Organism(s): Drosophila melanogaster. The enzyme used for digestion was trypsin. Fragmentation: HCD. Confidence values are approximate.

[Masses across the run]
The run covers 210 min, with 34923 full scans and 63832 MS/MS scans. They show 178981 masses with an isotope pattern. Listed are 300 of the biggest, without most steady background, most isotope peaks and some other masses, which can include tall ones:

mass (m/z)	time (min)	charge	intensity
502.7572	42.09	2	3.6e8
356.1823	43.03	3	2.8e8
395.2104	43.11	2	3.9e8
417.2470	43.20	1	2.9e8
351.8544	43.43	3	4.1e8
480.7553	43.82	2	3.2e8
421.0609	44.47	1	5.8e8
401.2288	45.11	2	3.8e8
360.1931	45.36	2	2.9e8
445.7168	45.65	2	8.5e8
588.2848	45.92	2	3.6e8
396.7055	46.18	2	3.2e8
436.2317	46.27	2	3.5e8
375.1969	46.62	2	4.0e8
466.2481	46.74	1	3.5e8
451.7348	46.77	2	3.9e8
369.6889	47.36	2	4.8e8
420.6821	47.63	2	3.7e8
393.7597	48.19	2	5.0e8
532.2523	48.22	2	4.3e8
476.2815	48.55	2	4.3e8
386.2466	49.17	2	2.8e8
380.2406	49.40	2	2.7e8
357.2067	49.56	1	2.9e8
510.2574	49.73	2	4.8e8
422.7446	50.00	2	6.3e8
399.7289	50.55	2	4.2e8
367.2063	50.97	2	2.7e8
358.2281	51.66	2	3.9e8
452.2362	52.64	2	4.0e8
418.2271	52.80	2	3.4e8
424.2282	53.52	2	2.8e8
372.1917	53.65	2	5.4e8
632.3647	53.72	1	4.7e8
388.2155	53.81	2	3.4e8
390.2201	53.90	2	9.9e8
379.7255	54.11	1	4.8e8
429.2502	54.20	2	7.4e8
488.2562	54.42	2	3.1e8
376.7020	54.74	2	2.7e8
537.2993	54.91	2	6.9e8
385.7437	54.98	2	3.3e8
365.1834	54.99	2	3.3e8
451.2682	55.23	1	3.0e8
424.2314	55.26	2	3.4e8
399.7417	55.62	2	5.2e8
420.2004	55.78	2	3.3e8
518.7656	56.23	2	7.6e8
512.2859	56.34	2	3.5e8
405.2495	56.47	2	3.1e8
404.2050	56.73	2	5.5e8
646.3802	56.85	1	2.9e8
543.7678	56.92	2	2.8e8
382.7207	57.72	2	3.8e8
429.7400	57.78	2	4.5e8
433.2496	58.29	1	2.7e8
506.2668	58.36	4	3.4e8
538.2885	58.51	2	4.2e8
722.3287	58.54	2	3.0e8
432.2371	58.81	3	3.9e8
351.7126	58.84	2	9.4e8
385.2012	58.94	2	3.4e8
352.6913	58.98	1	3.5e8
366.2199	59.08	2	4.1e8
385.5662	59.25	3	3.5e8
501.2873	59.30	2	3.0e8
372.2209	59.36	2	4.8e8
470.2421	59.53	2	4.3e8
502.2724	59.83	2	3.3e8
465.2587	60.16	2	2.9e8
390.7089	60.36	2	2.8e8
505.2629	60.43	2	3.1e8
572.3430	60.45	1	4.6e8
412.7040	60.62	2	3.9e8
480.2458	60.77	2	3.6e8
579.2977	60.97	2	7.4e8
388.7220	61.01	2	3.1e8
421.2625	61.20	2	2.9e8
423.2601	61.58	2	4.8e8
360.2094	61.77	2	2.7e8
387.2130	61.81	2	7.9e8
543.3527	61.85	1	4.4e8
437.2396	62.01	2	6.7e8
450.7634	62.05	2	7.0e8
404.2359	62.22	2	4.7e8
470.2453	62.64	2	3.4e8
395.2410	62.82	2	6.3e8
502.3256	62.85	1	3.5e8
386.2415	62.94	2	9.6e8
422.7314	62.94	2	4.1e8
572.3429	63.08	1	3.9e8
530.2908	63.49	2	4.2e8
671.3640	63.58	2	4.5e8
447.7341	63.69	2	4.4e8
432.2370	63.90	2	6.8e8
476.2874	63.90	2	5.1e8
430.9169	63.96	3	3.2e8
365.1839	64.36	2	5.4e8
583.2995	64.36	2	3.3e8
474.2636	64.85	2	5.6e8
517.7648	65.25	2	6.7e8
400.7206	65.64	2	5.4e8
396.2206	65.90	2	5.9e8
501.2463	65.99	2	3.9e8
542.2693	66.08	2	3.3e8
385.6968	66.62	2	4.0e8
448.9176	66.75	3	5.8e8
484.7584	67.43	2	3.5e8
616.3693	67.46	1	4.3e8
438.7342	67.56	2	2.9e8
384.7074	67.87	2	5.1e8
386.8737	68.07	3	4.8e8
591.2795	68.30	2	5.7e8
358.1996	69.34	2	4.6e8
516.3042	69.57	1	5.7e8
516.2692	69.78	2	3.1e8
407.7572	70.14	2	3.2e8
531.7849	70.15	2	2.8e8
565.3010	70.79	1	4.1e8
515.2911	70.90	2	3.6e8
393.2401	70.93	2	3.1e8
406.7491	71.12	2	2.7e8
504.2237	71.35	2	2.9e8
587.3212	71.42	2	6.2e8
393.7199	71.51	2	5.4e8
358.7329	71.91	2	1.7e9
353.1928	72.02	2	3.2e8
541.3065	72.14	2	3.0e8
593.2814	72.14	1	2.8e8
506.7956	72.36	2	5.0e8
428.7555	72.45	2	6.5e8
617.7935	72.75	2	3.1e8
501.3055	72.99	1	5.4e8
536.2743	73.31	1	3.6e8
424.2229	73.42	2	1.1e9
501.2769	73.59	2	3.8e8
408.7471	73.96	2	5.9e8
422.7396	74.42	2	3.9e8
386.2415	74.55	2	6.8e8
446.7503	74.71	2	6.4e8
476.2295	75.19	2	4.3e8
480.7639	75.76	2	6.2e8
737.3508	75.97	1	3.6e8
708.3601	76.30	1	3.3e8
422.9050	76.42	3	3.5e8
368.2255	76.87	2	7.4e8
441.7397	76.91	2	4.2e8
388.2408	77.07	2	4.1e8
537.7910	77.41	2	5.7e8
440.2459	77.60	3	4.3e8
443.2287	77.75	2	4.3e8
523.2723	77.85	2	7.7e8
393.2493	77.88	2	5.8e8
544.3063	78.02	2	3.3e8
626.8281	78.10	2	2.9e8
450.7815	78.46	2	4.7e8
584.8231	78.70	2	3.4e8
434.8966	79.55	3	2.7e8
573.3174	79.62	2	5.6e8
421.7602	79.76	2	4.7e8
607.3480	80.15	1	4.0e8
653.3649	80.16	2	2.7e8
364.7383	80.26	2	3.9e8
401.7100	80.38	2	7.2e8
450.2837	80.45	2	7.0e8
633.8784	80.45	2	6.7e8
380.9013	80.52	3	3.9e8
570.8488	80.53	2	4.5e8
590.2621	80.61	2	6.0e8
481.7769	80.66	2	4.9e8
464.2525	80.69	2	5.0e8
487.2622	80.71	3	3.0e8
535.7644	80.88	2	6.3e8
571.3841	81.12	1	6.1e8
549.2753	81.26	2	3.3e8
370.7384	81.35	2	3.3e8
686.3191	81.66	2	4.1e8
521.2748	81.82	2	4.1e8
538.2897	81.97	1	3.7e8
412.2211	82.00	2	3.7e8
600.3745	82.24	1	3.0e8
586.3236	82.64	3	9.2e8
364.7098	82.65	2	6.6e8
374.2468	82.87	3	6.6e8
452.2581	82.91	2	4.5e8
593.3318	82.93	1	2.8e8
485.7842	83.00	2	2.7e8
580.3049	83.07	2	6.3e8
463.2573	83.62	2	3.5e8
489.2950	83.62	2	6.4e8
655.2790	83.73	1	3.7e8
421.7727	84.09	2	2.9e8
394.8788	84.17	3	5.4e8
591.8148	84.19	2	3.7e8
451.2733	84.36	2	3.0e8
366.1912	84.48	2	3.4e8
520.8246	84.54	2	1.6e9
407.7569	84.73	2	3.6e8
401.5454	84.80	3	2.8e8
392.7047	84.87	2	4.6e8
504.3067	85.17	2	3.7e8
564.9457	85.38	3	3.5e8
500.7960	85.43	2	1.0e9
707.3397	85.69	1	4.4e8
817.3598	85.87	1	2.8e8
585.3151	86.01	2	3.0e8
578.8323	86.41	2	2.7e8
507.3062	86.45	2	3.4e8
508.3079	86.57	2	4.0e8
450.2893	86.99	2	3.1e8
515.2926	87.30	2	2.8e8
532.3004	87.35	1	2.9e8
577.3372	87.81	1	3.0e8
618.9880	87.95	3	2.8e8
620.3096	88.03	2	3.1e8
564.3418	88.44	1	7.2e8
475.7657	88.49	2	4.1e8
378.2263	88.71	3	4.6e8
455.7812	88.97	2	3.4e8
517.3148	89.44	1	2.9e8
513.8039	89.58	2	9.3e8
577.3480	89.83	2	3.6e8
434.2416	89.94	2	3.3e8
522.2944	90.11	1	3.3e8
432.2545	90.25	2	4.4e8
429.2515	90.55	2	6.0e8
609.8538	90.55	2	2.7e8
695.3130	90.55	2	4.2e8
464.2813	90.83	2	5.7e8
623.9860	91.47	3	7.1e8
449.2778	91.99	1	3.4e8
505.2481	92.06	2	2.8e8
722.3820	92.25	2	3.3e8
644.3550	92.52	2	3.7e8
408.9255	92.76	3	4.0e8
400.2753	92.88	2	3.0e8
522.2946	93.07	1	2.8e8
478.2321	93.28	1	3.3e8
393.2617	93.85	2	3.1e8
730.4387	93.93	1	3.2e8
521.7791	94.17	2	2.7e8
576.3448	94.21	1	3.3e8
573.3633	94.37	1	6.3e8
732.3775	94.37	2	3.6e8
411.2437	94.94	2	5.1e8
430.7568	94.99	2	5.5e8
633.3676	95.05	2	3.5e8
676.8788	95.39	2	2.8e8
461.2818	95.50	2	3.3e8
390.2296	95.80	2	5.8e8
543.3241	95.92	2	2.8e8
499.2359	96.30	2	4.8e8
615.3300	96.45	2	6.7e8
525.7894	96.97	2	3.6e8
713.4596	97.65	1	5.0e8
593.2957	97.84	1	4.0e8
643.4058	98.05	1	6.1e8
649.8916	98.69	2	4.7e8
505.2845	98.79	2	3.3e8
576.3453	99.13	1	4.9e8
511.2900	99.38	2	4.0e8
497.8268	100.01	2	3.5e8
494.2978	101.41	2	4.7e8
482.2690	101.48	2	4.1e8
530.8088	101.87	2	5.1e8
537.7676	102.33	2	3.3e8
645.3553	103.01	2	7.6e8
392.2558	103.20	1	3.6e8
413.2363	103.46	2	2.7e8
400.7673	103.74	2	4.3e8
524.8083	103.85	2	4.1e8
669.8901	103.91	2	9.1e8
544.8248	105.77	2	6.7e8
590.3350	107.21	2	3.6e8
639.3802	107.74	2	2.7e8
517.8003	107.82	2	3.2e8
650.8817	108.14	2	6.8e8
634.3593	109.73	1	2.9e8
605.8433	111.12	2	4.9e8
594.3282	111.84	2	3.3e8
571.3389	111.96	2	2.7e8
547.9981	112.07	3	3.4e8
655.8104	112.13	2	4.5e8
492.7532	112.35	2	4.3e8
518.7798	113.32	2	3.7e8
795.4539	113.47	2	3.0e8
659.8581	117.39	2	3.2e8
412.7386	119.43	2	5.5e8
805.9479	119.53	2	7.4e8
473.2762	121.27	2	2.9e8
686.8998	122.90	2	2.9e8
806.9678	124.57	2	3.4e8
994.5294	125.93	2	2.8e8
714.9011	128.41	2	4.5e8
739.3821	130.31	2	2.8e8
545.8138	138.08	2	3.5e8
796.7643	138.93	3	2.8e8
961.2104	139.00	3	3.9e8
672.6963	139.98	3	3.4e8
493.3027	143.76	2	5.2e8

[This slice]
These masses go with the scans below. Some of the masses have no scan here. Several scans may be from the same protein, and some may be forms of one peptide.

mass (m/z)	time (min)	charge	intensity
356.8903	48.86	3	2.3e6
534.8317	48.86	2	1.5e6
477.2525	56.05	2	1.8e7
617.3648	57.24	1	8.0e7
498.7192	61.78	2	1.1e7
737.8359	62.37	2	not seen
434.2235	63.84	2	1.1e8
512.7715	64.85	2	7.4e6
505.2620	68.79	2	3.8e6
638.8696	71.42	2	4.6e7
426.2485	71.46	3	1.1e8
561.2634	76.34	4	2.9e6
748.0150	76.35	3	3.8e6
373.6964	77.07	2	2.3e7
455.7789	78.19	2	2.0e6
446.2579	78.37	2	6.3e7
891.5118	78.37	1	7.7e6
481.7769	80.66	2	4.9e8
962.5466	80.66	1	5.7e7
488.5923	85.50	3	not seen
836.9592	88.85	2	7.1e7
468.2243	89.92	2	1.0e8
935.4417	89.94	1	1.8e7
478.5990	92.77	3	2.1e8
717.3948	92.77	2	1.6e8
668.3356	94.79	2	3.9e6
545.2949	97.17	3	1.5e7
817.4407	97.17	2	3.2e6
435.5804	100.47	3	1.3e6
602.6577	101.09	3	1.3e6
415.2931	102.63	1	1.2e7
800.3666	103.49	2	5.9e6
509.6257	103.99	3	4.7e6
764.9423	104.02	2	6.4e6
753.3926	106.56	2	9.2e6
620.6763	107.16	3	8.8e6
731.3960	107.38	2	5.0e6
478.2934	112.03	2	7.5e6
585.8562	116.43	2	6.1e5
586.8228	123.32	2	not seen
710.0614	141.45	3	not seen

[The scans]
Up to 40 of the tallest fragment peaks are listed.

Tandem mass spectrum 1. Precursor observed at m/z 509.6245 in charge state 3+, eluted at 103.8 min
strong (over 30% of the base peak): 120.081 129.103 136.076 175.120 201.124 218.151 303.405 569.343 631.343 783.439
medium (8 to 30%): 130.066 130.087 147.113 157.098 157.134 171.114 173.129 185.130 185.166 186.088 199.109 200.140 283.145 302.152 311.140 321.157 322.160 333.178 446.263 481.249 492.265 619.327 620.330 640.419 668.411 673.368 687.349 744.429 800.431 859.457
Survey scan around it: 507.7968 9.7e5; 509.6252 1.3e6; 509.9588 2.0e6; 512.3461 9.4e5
Peptide: LRELGVDLGQLDAK
Probability: 0.99
From: RH67738p (CG30373, Q8IGB5)
Interpreted peaks: 147.113 = y1, 218.151 = y2, 333.178 = y3, 446.263 = y4, 631.343 = y6, 744.429 = y7, 859.457 = y8, 569.343 = b5, 668.411 = b6, 783.439 = b7, 129.103 = y1-H2O, 130.087 = y1-NH3, 200.140 = y2-H2O, 201.124 = y2-NH3, 620.330 = y12-H2O²⁺, 640.419 = a6, 157.098 = internal GV, 171.114 = internal LG, 186.088 = internal GQ

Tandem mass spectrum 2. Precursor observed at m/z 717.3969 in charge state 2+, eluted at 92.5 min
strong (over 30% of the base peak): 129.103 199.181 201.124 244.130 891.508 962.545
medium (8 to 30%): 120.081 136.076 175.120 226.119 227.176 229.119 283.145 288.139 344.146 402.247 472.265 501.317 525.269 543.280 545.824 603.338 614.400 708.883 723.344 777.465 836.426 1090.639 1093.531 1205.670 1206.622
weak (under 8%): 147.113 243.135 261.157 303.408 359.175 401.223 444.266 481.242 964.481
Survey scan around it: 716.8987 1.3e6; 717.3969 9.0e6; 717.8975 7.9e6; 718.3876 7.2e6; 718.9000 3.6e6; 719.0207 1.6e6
Peptide: DLDKANYIVGGLR
Probability: 0.99
From: aldehyde dehydrogenase (NAD(+)) (Q4QPQ0)
Interpreted peaks: 175.120 = y1, 402.247 = y4, 501.317 = y5, 614.400 = y6, 777.465 = y7, 891.508 = y8, 962.545 = y9, 1090.639 = y10, 545.824 = y10²⁺, 1205.670 = y11, 603.338 = y11²⁺, 229.119 = b2, 344.146 = b3, 543.280 = b5, 525.269 = b5-H2O, 201.124 = a2, 708.883 = parent-NH3²⁺, 244.130 = internal DK, 136.076 = immonium Y

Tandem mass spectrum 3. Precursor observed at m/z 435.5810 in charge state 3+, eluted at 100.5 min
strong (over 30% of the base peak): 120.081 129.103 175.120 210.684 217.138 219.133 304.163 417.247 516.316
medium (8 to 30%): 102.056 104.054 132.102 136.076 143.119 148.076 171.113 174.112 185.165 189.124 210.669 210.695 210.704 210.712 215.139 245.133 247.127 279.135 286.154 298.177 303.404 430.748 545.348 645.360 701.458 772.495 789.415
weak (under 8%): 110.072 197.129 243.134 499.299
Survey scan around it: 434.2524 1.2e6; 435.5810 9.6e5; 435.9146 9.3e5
Peptide: (fo)-FKKLDEVIER
Probability: 0.75
Close rivals: FKK(fo)LDEVIER, probability 0.05; FK(fo)KLDEVIER, probability 0.05
From: aldehyde dehydrogenase (NAD(+)) (Q4QPQ0)
Interpreted peaks for the leading candidate: 175.120 = y1, 417.247 = y3, 516.316 = y4, 645.360 = y5, 304.163 = b2, 545.348 = b4, 789.415 = b6, 286.154 = b2-H2O, 148.076 = a1, 102.056 = immonium E, 120.081 = immonium F

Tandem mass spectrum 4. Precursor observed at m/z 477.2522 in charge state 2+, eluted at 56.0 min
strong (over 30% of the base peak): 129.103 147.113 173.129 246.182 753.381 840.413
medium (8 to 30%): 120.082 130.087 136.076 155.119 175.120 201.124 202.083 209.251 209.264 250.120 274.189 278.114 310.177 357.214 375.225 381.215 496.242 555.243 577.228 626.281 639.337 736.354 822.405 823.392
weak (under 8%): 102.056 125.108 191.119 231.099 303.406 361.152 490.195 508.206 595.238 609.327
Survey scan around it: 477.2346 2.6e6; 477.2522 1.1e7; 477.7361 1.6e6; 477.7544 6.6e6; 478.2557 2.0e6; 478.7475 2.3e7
Peptide: LSNYTEVK
Probability: 0.99
From: aldehyde dehydrogenase (NAD(+)) (Q4QPQ0)
Interpreted peaks: 147.113 = y1, 246.182 = y2, 375.225 = y3, 639.337 = y5, 753.381 = y6, 840.413 = y7, 201.124 = b2, 129.103 = y1-H2O, 130.087 = y1-NH3, 357.214 = y3-H2O, 736.354 = y6-NH3, 822.405 = y7-H2O, 823.392 = y7-NH3, 173.129 = a2, 202.083 = internal SN, 231.099 = internal TE, 250.120 = internal NY-CO, 278.114 = internal NY, 508.206 = internal NYTE, 102.056 = immonium E, 136.076 = immonium Y

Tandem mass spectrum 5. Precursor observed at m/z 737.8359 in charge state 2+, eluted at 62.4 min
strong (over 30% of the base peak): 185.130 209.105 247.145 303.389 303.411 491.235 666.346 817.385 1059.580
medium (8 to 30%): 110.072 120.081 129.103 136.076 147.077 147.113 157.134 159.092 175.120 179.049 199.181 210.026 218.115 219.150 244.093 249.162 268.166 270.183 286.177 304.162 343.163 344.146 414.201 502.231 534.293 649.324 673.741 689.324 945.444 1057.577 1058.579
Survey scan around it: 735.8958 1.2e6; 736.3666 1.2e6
Peptide: LDDWQQQQEER
Probability: 0.99
From: Tiggrin (Tig, Q9VMD9)
Interpreted peaks: 175.120 = y1, 304.162 = y2, 689.324 = y5, 817.385 = y6, 945.444 = y7, 344.146 = b3, 159.092 = immonium W

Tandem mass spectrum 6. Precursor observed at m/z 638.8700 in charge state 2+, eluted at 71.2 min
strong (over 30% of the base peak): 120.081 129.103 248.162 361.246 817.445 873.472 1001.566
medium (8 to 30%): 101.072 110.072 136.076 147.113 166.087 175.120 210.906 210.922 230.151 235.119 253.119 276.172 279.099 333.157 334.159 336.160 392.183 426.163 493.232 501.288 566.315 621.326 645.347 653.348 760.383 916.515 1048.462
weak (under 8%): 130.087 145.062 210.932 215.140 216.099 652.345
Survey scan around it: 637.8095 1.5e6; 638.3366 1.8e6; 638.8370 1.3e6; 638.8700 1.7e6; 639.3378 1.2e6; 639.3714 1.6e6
Peptide: FKKLDEVIER
Probability: 0.99
From: aldehyde dehydrogenase (NAD(+)) (Q4QPQ0)
Interpreted peaks: 175.120 = y1, 760.383 = y6, 873.472 = y7, 1001.566 = y8, 501.288 = y8²⁺, 276.172 = b2, 120.081 = immonium F

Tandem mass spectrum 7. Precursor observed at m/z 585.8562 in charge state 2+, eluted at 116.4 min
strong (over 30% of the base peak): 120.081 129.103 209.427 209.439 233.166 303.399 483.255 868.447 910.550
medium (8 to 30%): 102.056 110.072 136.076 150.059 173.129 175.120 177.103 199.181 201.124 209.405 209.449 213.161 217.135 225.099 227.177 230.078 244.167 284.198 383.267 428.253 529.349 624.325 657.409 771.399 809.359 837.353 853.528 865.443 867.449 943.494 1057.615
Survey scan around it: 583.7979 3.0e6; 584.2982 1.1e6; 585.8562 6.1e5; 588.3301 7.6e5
Peptide: IFGPVQQLIR
Probability: 0.99
From: aldehyde dehydrogenase (NAD(+)) (Q4QPQ0)
Interpreted peaks: 175.120 = y1, 529.349 = y4, 657.409 = y5, 853.528 = y7, 910.550 = y8, 1057.615 = y9, 233.166 = a2, 120.081 = immonium F

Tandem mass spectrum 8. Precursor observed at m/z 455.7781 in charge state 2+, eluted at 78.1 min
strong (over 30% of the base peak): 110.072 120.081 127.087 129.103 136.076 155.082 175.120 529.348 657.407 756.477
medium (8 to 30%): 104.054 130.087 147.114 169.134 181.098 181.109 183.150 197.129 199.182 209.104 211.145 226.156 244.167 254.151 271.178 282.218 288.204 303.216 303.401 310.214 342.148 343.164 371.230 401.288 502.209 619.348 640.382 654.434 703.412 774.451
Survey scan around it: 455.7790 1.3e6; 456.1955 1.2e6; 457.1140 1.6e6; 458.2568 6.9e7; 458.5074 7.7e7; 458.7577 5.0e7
Against scan 7, this peptide measures about 260.16 Da lighter. Shared peaks include that scan's y1, y4 and y5.
Peptide: GPVQQLIR
Probability: 0.99
From: aldehyde dehydrogenase (NAD(+)) (Q4QPQ0)
Interpreted peaks: 175.120 = y1, 288.204 = y2, 401.288 = y3, 529.348 = y4, 657.407 = y5, 756.477 = y6, 155.082 = b2, 254.151 = b3, 271.178 = y2-NH3, 640.382 = y5-NH3, 127.087 = a2, 226.156 = a3, 169.134 = internal PV-CO, 197.129 = internal PV

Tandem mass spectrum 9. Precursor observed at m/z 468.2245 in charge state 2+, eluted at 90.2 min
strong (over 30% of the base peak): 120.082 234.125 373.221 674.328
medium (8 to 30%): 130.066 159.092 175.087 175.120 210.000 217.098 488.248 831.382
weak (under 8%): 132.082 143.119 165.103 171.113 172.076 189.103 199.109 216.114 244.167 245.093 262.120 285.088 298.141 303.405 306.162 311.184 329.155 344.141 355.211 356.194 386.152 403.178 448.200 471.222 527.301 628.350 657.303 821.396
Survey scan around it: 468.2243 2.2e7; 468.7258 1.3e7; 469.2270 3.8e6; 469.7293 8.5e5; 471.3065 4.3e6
Peptide: NFWDPTR
Probability: 0.99
From: FI15224p1 (Peritrophin-15a-RA, G2J5Y0)
Interpreted peaks: 175.120 = y1, 373.221 = y3, 488.248 = y4, 674.328 = y5, 821.396 = y6, 262.120 = b2, 448.200 = b3, 355.211 = y3-H2O, 356.194 = y3-NH3, 471.222 = y4-NH3, 657.303 = y5-NH3, 329.155 = y5-NH3²⁺, 245.093 = b2-NH3, 234.125 = a2, 171.113 = internal PT-CO, 199.109 = internal PT, 120.082 = immonium F, 159.092 = immonium W

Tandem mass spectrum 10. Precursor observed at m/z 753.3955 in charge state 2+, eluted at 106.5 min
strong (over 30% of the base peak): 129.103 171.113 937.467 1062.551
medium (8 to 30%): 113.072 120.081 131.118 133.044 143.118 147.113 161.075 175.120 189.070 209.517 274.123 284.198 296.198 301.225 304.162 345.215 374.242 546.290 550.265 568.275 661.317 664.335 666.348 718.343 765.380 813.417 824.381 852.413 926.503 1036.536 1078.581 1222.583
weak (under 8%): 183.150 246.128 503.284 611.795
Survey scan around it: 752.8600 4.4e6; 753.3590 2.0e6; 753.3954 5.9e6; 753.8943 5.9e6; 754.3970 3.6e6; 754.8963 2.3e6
Peptide: AVLC(cam)PLSTGFDPTK
Probability: 0.90
From: FI15224p1 (Peritrophin-15a-RA, G2J5Y0)
Interpreted peaks: 147.113 = y1, 345.215 = y3, 664.335 = y6, 765.380 = y7, 852.413 = y8, 1062.551 = y10, 1222.583 = y11, 611.795 = y11²⁺, 171.113 = b2, 284.198 = b3, 129.103 = y1-H2O, 143.118 = a2, 246.128 = internal LC(cam)-CO, 274.123 = internal LC(cam), 120.081 = immonium F, 133.044 = immonium C(cam)

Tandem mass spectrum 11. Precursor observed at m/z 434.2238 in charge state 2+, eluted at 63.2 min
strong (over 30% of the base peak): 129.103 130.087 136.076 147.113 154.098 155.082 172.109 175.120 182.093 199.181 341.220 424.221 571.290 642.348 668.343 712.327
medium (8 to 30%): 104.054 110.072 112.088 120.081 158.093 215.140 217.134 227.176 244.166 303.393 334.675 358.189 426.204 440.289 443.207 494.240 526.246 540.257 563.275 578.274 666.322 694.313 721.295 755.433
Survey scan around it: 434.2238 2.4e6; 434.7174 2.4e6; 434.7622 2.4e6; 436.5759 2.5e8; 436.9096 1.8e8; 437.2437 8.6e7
Peptide: QAPFGGYK
Probability: 0.99
From: aldehyde dehydrogenase (NAD(+)) (Q4QPQ0)
Interpreted peaks: 147.113 = y1, 424.221 = y4, 571.290 = y5, 668.343 = y6, 334.675 = y6²⁺, 129.103 = y1-H2O, 130.087 = y1-NH3, 182.093 = b2-H2O, 540.257 = b6-H2O, 172.109 = a2, 120.081 = immonium F, 136.076 = immonium Y

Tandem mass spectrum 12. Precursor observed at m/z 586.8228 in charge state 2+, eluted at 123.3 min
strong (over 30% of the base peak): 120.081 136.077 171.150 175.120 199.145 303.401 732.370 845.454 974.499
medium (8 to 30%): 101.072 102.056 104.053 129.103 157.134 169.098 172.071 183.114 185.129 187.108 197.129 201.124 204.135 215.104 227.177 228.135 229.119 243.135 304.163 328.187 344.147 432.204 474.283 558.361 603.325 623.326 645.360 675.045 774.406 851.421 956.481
Peptide: VVEIEEWLR
Probability: 0.99
From: Tiggrin (Tig, Q9VMD9)
Interpreted peaks: 175.120 = y1, 474.283 = y3, 603.325 = y4, 732.370 = y5, 845.454 = y6, 974.499 = y7, 199.145 = b2, 328.187 = b3, 956.481 = y7-H2O, 171.150 = a2, 102.056 = immonium E

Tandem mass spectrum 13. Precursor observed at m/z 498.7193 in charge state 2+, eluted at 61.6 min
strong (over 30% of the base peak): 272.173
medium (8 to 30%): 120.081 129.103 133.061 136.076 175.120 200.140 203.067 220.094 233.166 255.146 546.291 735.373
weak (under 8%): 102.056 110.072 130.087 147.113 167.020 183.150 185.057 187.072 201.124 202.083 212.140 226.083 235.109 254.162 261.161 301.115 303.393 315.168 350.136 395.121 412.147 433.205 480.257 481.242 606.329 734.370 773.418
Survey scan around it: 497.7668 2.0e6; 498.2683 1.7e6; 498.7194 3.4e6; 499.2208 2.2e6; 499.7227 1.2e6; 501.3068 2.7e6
Peptide: ENGEYALSN
Probability: 0.50
Close rivals: something unlisted, probability 0.50
From: aldehyde dehydrogenase (NAD(+)) (Q4QPQ0), if the peptide is right
Interpreted peaks: 133.061 = y1, 220.094 = y2, 301.115 = b3, 202.083 = y2-H2O, 203.067 = y2-NH3, 315.168 = y3-H2O, 226.083 = b2-H2O, 412.147 = b4-H2O, 102.056 = a1, 350.136 = internal GEY, 136.076 = immonium Y

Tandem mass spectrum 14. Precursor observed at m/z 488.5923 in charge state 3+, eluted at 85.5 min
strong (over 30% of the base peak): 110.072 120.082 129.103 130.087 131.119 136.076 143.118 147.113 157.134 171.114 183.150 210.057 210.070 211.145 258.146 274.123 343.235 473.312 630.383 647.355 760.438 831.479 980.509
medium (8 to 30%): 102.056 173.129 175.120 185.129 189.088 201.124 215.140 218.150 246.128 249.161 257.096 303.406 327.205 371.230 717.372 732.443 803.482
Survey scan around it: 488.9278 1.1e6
Peptide: LC(cam)PLSTGFDPTKK
Probability: 0.85
Close rivals: something unlisted, probability 0.15
From: FI15224p1 (Peritrophin-15a-RA, G2J5Y0)
Interpreted peaks: 147.113 = y1, 473.312 = y4, 980.509 = y9, 274.123 = b2, 129.103 = y1-H2O, 130.087 = y1-NH3, 246.128 = a2, 327.205 = internal PTK, 120.082 = immonium F

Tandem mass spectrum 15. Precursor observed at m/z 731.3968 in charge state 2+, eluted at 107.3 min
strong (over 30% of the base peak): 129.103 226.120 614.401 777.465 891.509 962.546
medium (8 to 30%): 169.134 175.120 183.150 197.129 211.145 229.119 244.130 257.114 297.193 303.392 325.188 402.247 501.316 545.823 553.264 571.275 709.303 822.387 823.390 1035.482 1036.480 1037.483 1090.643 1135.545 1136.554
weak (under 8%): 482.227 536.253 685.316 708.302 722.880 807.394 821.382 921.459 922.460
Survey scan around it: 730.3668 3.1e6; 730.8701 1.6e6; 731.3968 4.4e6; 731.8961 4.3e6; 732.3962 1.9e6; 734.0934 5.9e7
Compared with scan 2, this peptide measures about 28.00 Da heavier. Shared peaks include that scan's y4, y5, y6, y7, y8, y9, y10 and y10²⁺. Moved by the same mass: that scan's b2 to 257.114, b5 to 571.275.
Peptide: (fo)-DLDKANYIVGGLR
Probability: 0.85
Close rivals: something unlisted, probability 0.15
From: aldehyde dehydrogenase (NAD(+)) (Q4QPQ0)
Interpreted peaks: 175.120 = y1, 402.247 = y4, 501.316 = y5, 614.401 = y6, 777.465 = y7, 891.509 = y8, 962.546 = y9, 1090.643 = y10, 545.823 = y10²⁺, 257.114 = b2, 571.275 = b5, 685.316 = b6, 482.227 = b4-H2O, 553.264 = b5-H2O, 229.119 = a2, 722.880 = parent-NH3²⁺, 244.130 = internal DK

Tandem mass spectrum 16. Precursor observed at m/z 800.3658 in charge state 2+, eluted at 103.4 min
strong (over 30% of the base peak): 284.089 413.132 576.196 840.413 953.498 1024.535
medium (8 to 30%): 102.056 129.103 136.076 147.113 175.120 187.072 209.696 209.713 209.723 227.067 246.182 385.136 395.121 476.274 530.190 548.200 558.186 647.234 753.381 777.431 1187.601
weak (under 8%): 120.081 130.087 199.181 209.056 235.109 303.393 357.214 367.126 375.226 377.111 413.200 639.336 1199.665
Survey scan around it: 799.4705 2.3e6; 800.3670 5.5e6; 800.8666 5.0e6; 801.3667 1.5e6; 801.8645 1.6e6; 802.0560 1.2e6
Compared with scan 4, the neutral mass is about 646.23 Da heavier. Shared peaks include scan 4's y1, y2, y3, y5, y6 and y7.
Peptide: EN(-nh3)GEYALSNYTEVK
Probability: 0.75
Close rivals: something unlisted, probability 0.25
From: aldehyde dehydrogenase (NAD(+)) (Q4QPQ0), if the peptide is right
Interpreted peaks: 147.113 = y1, 246.182 = y2, 375.226 = y3, 476.274 = y4, 639.336 = y5, 753.381 = y6, 840.413 = y7, 953.498 = y8, 1024.535 = y9, 1187.601 = y10, 227.067 = b2, 284.089 = b3, 413.132 = b4, 576.196 = b5, 647.234 = b6, 129.103 = y1-H2O, 130.087 = y1-NH3, 357.214 = y3-H2O, 209.056 = b2-H2O, 395.121 = b4-H2O, 558.186 = b5-H2O, 102.056 = a1, 385.136 = a4, 548.200 = a5, 187.072 = internal GE, 235.109 = internal YA, 136.076 = immonium Y

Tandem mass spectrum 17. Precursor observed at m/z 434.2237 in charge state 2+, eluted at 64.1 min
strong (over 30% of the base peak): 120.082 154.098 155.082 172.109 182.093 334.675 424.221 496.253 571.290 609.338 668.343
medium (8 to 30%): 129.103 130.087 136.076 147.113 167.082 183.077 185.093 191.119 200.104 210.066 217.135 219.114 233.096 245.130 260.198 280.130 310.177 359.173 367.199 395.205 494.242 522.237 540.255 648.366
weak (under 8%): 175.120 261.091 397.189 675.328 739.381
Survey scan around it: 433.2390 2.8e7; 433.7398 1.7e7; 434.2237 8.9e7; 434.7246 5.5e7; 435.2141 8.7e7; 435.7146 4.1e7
Same precursor as scan 11. Recurring here: scan 11's y1, y4, y5, y6 and y6²⁺.
Peptide: QAPFGGYK
Probability: 0.99
From: aldehyde dehydrogenase (NAD(+)) (Q4QPQ0)
Interpreted peaks: 147.113 = y1, 310.177 = y2, 367.199 = y3, 424.221 = y4, 571.290 = y5, 668.343 = y6, 334.675 = y6²⁺, 739.381 = y7, 200.104 = b2, 129.103 = y1-H2O, 130.087 = y1-NH3, 182.093 = b2-H2O, 183.077 = b2-NH3, 280.130 = b3-NH3, 540.255 = b6-H2O, 172.109 = a2, 217.135 = internal PF-CO, 245.130 = internal PF, 359.173 = internal PFGG, 522.237 = internal PFGGY, 120.082 = immonium F, 136.076 = immonium Y

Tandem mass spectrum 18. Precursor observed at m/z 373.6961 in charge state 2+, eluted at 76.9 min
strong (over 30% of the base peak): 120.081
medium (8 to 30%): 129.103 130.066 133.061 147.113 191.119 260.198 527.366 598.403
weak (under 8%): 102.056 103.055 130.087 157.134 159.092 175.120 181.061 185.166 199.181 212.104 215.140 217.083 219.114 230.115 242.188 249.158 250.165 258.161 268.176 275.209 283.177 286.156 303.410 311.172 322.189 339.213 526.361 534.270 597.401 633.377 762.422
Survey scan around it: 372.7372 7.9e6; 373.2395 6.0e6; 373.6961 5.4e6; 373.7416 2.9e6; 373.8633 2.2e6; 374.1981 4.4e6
Peptide: AGTVWVN
Probability: 0.25
Close rivals: something unlisted, probability 0.75
From: aldehyde dehydrogenase (NAD(+)) (Q4QPQ0), if the peptide is right
Interpreted peaks: 133.061 = y1, 230.115 = b3, 212.104 = b3-H2O, 311.172 = b4-H2O, 159.092 = immonium W

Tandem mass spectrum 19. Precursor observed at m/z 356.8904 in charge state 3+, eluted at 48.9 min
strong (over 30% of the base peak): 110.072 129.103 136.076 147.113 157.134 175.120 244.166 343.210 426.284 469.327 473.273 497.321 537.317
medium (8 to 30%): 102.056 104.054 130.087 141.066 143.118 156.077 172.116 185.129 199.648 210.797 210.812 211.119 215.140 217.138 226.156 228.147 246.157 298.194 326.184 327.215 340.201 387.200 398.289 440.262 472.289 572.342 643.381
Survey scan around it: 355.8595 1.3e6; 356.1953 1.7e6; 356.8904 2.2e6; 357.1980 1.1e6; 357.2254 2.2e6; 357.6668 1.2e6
Peptide: ARVVAVTQPK
Probability: 0.99
From: Large ribosomal subunit protein uL10m (mRpL10, Q9VPL3)
Interpreted peaks: 147.113 = y1, 244.166 = y2, 473.273 = y4, 572.342 = y5, 643.381 = y6, 228.147 = b2, 327.215 = b3, 426.284 = b4, 497.321 = b5, 129.103 = y1-H2O, 130.087 = y1-NH3, 226.156 = y2-H2O, 211.119 = b2-NH3, 398.289 = a4, 469.327 = a5

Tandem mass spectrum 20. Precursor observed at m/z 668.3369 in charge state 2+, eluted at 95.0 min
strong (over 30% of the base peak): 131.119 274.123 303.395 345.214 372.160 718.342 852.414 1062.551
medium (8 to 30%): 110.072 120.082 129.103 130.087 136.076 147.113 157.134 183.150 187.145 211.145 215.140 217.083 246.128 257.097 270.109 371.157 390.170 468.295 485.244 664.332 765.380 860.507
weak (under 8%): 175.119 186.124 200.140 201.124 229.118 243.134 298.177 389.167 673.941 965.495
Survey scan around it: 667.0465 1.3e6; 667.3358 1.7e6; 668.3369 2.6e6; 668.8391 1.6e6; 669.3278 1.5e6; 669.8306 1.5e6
Compared with scan 14, this peptide measures about 128.10 Da lighter. Shared peaks include scan 14's b2 and y1. Shifted by that mass: that scan's y4 to 345.214 (y3 here), y9 to 852.414 (y8 here).
Peptide: LC(cam)PLSTGFDPTK
Probability: 0.99
From: FI15224p1 (Peritrophin-15a-RA, G2J5Y0)
Interpreted peaks: 147.113 = y1, 345.214 = y3, 664.332 = y6, 765.380 = y7, 852.414 = y8, 965.495 = y9, 1062.551 = y10, 274.123 = b2, 129.103 = y1-H2O, 130.087 = y1-NH3, 246.128 = a2, 298.177 = internal PLS, 120.082 = immonium F

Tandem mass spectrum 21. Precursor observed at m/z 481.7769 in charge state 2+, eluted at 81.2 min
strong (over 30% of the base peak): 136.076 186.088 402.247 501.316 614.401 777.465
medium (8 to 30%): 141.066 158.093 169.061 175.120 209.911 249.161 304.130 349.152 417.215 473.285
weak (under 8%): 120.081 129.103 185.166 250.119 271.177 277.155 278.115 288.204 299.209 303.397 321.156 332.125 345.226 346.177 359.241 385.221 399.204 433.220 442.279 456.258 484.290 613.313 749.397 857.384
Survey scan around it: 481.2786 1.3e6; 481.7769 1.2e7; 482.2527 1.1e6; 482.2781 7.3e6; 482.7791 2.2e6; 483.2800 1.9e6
Against scan 2, the neutral mass is about 471.24 Da lighter. The peaks in common include scan 2's y1, y4, y5, y6 and y7.
Peptide: ANYIVGGLR
Probability: 0.99
From: aldehyde dehydrogenase (NAD(+)) (Q4QPQ0)
Interpreted peaks: 175.120 = y1, 288.204 = y2, 345.226 = y3, 402.247 = y4, 501.316 = y5, 614.401 = y6, 777.465 = y7, 186.088 = b2, 349.152 = b3, 271.177 = y2-NH3, 385.221 = y4-NH3, 484.290 = y5-NH3, 169.061 = b2-NH3, 332.125 = b3-NH3, 158.093 = a2, 321.156 = a3, 249.161 = internal YI-CO, 250.119 = internal NY-CO, 277.155 = internal YI, 278.115 = internal NY, 136.076 = immonium Y

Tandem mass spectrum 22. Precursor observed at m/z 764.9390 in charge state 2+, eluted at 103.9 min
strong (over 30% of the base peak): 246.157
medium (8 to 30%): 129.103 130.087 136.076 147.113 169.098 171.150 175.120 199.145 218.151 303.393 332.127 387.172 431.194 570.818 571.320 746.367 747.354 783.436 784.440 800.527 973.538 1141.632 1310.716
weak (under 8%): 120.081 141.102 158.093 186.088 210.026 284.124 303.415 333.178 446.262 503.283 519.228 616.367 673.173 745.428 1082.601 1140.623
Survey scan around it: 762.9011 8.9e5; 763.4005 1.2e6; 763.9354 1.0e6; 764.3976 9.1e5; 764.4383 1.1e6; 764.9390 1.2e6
Peptide: LRELGVDLGQLDAK with an M+2 precursor
Probability: 0.80
Close rivals: LRELGVDLGQ(deam)LDAK with an M+1 precursor, probability 0.10
From: RH67738p (CG30373, Q8IGB5)
Interpreted peaks for the leading candidate: 147.113 = y1, 218.151 = y2, 333.178 = y3, 446.262 = y4, 783.436 = b7, 129.103 = y1-H2O, 130.087 = y1-NH3, 784.440 = b7+i

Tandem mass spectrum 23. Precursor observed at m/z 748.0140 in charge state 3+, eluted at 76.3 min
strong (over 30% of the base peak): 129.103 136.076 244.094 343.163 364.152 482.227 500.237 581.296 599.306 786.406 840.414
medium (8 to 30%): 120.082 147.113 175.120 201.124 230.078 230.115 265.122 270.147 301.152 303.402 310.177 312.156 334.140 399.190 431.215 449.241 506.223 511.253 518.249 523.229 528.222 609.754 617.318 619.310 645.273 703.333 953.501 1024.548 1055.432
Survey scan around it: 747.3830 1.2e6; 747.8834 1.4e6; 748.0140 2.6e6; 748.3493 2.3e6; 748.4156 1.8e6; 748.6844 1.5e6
Peptide: MSGHGRENGEYALSNYTEVK
Probability: 0.90
From: aldehyde dehydrogenase (NAD(+)) (Q4QPQ0)
Interpreted peaks: 147.113 = y1, 840.414 = y7, 953.501 = y8, 1055.432 = b10, 528.222 = b10²⁺, 609.754 = b11²⁺, 645.273 = b12²⁺, 129.103 = y1-H2O, 136.076 = immonium Y

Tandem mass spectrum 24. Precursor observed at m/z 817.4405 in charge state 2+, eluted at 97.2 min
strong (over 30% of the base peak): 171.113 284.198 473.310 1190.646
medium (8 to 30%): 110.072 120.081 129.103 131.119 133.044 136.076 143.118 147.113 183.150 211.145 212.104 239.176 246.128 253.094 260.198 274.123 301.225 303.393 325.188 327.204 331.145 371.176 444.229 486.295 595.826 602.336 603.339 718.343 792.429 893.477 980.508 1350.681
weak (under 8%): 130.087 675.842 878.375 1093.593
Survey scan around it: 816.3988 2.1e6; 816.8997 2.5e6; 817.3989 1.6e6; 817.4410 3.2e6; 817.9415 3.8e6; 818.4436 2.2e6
Relative to scan 10, this peptide measures about 128.09 Da heavier. The peaks in common include that scan's b2, b3 and y1. Moved by the same mass: that scan's y3 to 473.310 (y4 here), y6 to 792.429 (y7 here), y7 to 893.477 (y8 here), y8 to 980.508 (y9 here), y10 to 1190.646 (y11 here).
Peptide: AVLC(cam)PLSTGFDPTKK
Probability: 0.99
From: FI15224p1 (Peritrophin-15a-RA, G2J5Y0)
Interpreted peaks: 147.113 = y1, 473.310 = y4, 792.429 = y7, 893.477 = y8, 980.508 = y9, 1093.593 = y10, 1190.646 = y11, 595.826 = y11²⁺, 1350.681 = y12, 675.842 = y12²⁺, 171.113 = b2, 284.198 = b3, 444.229 = b4, 129.103 = y1-H2O, 130.087 = y1-NH3, 143.118 = a2, 183.150 = internal PL-CO, 211.145 = internal PL, 246.128 = internal LC(cam)-CO, 274.123 = internal LC(cam), 327.204 = internal PTK, 371.176 = internal LC(cam)P, 120.081 = immonium F, 133.044 = immonium C(cam)

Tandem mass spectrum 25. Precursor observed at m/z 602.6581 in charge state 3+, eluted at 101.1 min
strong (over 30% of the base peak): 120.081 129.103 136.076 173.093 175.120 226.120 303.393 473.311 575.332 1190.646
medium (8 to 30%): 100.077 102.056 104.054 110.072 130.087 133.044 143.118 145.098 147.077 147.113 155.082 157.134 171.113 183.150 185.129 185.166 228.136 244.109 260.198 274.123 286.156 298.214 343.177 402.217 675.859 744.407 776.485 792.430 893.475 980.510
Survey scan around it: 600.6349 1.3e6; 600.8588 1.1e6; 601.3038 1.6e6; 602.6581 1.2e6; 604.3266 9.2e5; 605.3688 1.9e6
Against scan 24, the neutral mass is about 172.09 Da heavier. Shared peaks include that scan's y1, y4, y7, y8, y9 and y11.
Peptide: ATAVLC(cam)PLSTGFDPTKK
Probability: 0.90
From: FI15224p1 (Peritrophin-15a-RA, G2J5Y0)
Interpreted peaks: 147.113 = y1, 473.311 = y4, 792.430 = y7, 893.475 = y8, 980.510 = y9, 1190.646 = y11, 173.093 = b2, 129.103 = y1-H2O, 130.087 = y1-NH3, 286.156 = y5-NH3²⁺, 155.082 = b2-H2O, 226.120 = b3-H2O, 145.098 = a2, 120.081 = immonium F, 133.044 = immonium C(cam)

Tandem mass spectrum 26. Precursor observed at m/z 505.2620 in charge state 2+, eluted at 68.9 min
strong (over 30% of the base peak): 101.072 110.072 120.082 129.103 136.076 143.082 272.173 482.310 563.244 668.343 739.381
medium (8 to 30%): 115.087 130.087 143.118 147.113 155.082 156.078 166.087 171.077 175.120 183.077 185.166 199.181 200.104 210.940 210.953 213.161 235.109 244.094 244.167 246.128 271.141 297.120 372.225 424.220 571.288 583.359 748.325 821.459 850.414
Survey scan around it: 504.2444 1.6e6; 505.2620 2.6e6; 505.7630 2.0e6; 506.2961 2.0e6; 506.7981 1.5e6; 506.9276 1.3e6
Relative to scan 11, the neutral mass is about 142.08 Da heavier. Recurring here: scan 11's y1, y4, y5 and y6.
Peptide: AAQAPFGGYK
Probability: 0.99
From: aldehyde dehydrogenase (NAD(+)) (Q4QPQ0)
Interpreted peaks: 147.113 = y1, 424.220 = y4, 571.288 = y5, 668.343 = y6, 739.381 = y7, 143.082 = b2, 271.141 = b3, 129.103 = y1-H2O, 130.087 = y1-NH3, 850.414 = y8-NH3, 115.087 = a2, 101.072 = immonium Q, 120.082 = immonium F, 136.076 = immonium Y

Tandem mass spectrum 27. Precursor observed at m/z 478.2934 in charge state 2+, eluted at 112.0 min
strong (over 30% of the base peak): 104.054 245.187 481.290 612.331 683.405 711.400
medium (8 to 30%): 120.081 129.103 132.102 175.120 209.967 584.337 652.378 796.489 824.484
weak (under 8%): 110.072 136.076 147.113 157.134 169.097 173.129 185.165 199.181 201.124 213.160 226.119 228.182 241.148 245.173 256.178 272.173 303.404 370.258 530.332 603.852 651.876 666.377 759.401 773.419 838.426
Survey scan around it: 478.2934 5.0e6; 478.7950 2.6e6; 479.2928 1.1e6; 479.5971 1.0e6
Peptide: RVPQMVLL
Probability: 0.98
From: Large ribosomal subunit protein uL10m (mRpL10, Q9VPL3)
Interpreted peaks: 132.102 = y1, 245.187 = y2, 256.178 = b2, 481.290 = b4, 241.148 = b4²⁺, 612.331 = b5, 711.400 = b6, 824.484 = b7, 228.182 = a2, 584.337 = a5, 683.405 = a6, 796.489 = a7, 185.165 = internal VL-CO, 213.160 = internal VL, 226.119 = internal PQ, 104.054 = immonium M

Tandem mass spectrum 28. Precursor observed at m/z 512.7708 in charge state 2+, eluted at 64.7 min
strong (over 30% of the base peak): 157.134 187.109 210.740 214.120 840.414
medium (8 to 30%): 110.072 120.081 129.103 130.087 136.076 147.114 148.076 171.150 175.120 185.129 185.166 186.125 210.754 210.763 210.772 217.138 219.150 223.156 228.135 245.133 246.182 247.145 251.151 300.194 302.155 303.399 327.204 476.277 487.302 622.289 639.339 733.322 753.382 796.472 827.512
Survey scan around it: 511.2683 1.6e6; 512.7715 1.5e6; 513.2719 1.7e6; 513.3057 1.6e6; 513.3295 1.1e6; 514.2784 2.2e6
Compared with scan 4, this peptide measures about 71.04 Da heavier. Shared peaks include scan 4's y1, y2, y5, y6 and y7.
Peptide: ALSNYTEVK
Probability: 0.99
From: aldehyde dehydrogenase (NAD(+)) (Q4QPQ0)
Interpreted peaks: 147.114 = y1, 246.182 = y2, 476.277 = y4, 639.339 = y5, 753.382 = y6, 840.414 = y7, 185.129 = b2, 129.103 = y1-H2O, 130.087 = y1-NH3, 157.134 = a2, 136.076 = immonium Y

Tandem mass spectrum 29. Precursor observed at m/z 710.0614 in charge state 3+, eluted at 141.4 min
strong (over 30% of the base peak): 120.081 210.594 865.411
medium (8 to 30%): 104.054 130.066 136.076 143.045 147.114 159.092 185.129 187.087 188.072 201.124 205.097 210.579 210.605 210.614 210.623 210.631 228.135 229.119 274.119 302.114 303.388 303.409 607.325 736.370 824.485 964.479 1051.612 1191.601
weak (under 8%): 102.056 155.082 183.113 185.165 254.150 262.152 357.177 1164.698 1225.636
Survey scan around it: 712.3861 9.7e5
Peptide: RVPQMVLLGGIVEETMLSR
Probability: 0.90
From: Large ribosomal subunit protein uL10m (mRpL10, Q9VPL3)
Interpreted peaks: 262.152 = y2, 607.325 = y5, 736.370 = y6, 865.411 = y7, 964.479 = y8, 1191.601 = y11, 824.485 = b7, 1051.612 = b10, 1164.698 = b11, 228.135 = internal LGG, 102.056 = immonium E, 104.054 = immonium M

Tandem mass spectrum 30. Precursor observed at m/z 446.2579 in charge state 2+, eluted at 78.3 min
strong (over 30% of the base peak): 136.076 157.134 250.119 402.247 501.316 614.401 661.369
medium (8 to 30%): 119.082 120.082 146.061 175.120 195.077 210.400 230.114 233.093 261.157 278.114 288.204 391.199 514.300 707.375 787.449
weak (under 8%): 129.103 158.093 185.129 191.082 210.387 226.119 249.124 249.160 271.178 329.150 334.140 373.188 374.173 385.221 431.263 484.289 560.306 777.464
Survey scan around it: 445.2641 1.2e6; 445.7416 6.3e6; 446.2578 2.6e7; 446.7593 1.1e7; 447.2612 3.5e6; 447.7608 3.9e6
Against scan 21, the neutral mass is about 71.04 Da lighter. Shared peaks include scan 21's y1, y2, y4, y5, y6 and y7. Moved by the same mass: scan 21's b3 to 278.114 (b2 here).
Peptide: NYIVGGLR
Probability: 0.99
From: aldehyde dehydrogenase (NAD(+)) (Q4QPQ0)
Interpreted peaks: 175.120 = y1, 288.204 = y2, 402.247 = y4, 501.316 = y5, 614.401 = y6, 777.464 = y7, 278.114 = b2, 391.199 = b3, 158.093 = y1-NH3, 271.178 = y2-NH3, 385.221 = y4-NH3, 484.289 = y5-NH3, 373.188 = b3-H2O, 374.173 = b3-NH3, 250.119 = a2, 136.076 = immonium Y

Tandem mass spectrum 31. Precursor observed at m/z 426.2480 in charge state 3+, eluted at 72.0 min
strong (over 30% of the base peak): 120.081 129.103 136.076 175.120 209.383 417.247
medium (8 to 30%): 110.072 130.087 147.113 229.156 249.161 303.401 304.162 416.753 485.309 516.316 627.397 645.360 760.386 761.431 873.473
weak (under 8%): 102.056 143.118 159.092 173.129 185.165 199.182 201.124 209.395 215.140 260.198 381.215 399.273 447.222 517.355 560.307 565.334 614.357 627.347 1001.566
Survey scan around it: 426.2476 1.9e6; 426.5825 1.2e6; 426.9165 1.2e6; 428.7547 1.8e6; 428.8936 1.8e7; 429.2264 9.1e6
Same neutral mass as scan 6, in a different charge state. Recurring here: that scan's y1, y6, y7 and y8.
Peptide: FKKLDEVIER
Probability: 0.99
From: aldehyde dehydrogenase (NAD(+)) (Q4QPQ0)
Interpreted peaks: 175.120 = y1, 304.162 = y2, 417.247 = y3, 516.316 = y4, 645.360 = y5, 760.386 = y6, 873.473 = y7, 1001.566 = y8, 565.334 = y9²⁺, 517.355 = b4, 381.215 = b6²⁺, 627.347 = y5-H2O, 485.309 = internal KKLD, 102.056 = immonium E, 120.081 = immonium F

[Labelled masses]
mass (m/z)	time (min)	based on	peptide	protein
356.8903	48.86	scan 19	ARVVAVTQPK	mRpL10
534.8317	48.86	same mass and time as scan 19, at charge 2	ARVVAVTQPK	mRpL10
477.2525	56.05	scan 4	LSNYTEVK	aldehyde dehydrogenase (NAD(+)) (Q4QPQ0)
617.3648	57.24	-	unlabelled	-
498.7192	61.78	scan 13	ENGEYALSN (only a guess)	aldehyde dehydrogenase (NAD(+)) (Q4QPQ0), if the peptide is right
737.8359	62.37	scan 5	LDDWQQQQEER	Tig
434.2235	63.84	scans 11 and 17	QAPFGGYK	aldehyde dehydrogenase (NAD(+)) (Q4QPQ0)
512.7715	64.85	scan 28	ALSNYTEVK	aldehyde dehydrogenase (NAD(+)) (Q4QPQ0)
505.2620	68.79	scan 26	AAQAPFGGYK	aldehyde dehydrogenase (NAD(+)) (Q4QPQ0)
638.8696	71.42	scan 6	FKKLDEVIER	aldehyde dehydrogenase (NAD(+)) (Q4QPQ0)
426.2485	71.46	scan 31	FKKLDEVIER	aldehyde dehydrogenase (NAD(+)) (Q4QPQ0)
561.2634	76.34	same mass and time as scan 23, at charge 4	MSGHGRENGEYALSNYTEVK	aldehyde dehydrogenase (NAD(+)) (Q4QPQ0)
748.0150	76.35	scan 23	MSGHGRENGEYALSNYTEVK	aldehyde dehydrogenase (NAD(+)) (Q4QPQ0)
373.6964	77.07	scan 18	AGTVWVN (only a guess)	aldehyde dehydrogenase (NAD(+)) (Q4QPQ0), if the peptide is right
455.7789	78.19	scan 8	GPVQQLIR	aldehyde dehydrogenase (NAD(+)) (Q4QPQ0)
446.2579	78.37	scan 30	NYIVGGLR	aldehyde dehydrogenase (NAD(+)) (Q4QPQ0)
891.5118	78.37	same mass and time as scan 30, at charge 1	NYIVGGLR	aldehyde dehydrogenase (NAD(+)) (Q4QPQ0)
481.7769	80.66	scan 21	ANYIVGGLR	aldehyde dehydrogenase (NAD(+)) (Q4QPQ0)
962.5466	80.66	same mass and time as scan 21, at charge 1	ANYIVGGLR	aldehyde dehydrogenase (NAD(+)) (Q4QPQ0)
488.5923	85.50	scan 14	LC(cam)PLSTGFDPTKK	Peritrophin-15a-RA
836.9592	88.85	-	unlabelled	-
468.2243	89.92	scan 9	NFWDPTR	Peritrophin-15a-RA
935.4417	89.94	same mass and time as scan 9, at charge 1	NFWDPTR	Peritrophin-15a-RA
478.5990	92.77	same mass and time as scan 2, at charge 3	DLDKANYIVGGLR	aldehyde dehydrogenase (NAD(+)) (Q4QPQ0)
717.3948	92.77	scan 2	DLDKANYIVGGLR	aldehyde dehydrogenase (NAD(+)) (Q4QPQ0)
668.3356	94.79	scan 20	LC(cam)PLSTGFDPTK	Peritrophin-15a-RA
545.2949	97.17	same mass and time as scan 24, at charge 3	AVLC(cam)PLSTGFDPTKK	Peritrophin-15a-RA
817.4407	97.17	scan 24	AVLC(cam)PLSTGFDPTKK	Peritrophin-15a-RA
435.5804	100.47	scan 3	(fo)-FKKLDEVIER (site uncertain)	aldehyde dehydrogenase (NAD(+)) (Q4QPQ0)
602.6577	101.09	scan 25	ATAVLC(cam)PLSTGFDPTKK	Peritrophin-15a-RA
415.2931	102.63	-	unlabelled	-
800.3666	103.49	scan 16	EN(-nh3)GEYALSNYTEVK (uncertain)	aldehyde dehydrogenase (NAD(+)) (Q4QPQ0), if the peptide is right
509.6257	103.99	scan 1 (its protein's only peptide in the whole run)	LRELGVDLGQLDAK	RH67738p (Q8IGB5) (rests on one peptide)
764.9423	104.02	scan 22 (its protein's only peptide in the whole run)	LRELGVDLGQLDAK with an M+2 precursor (uncertain)	RH67738p (Q8IGB5) (rests on one peptide)
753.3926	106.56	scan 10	AVLC(cam)PLSTGFDPTK	Peritrophin-15a-RA
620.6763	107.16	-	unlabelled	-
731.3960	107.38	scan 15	(fo)-DLDKANYIVGGLR	aldehyde dehydrogenase (NAD(+)) (Q4QPQ0)
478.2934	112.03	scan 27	RVPQMVLL	mRpL10
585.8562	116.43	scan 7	IFGPVQQLIR	aldehyde dehydrogenase (NAD(+)) (Q4QPQ0)
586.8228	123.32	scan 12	VVEIEEWLR	Tig
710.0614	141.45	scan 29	RVPQMVLLGGIVEETMLSR	mRpL10

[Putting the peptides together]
- Scans 2, 3, 4, 6, 7, 8, 11, 15, 17, 21, 23, 26, 28, 30 and 31: 11 peptides of aldehyde dehydrogenase (NAD(+)) (Q4QPQ0). These scans cover residues 463-482, 498-510 and 523-552 of its 563 residues. Scans 13, 16 and 18 may belong here too.
- Scans 5 and 12: 2 peptides of Tiggrin (Tig, Q9VMD9). These scans cover residues 344-354 and 1338-1346 of its 2188 residues.
- Scans 9, 10, 14, 20, 24 and 25: 6 peptides of FI15224p1 (Peritrophin-15a-RA, G2J5Y0). These scans cover residues 49-55 and 66-82 of its 96 residues.
- Scans 19, 27 and 29: 3 peptides of Large ribosomal subunit protein uL10m (mRpL10, Q9VPL3). These scans cover residues 41-50 and 169-187 of its 248 residues.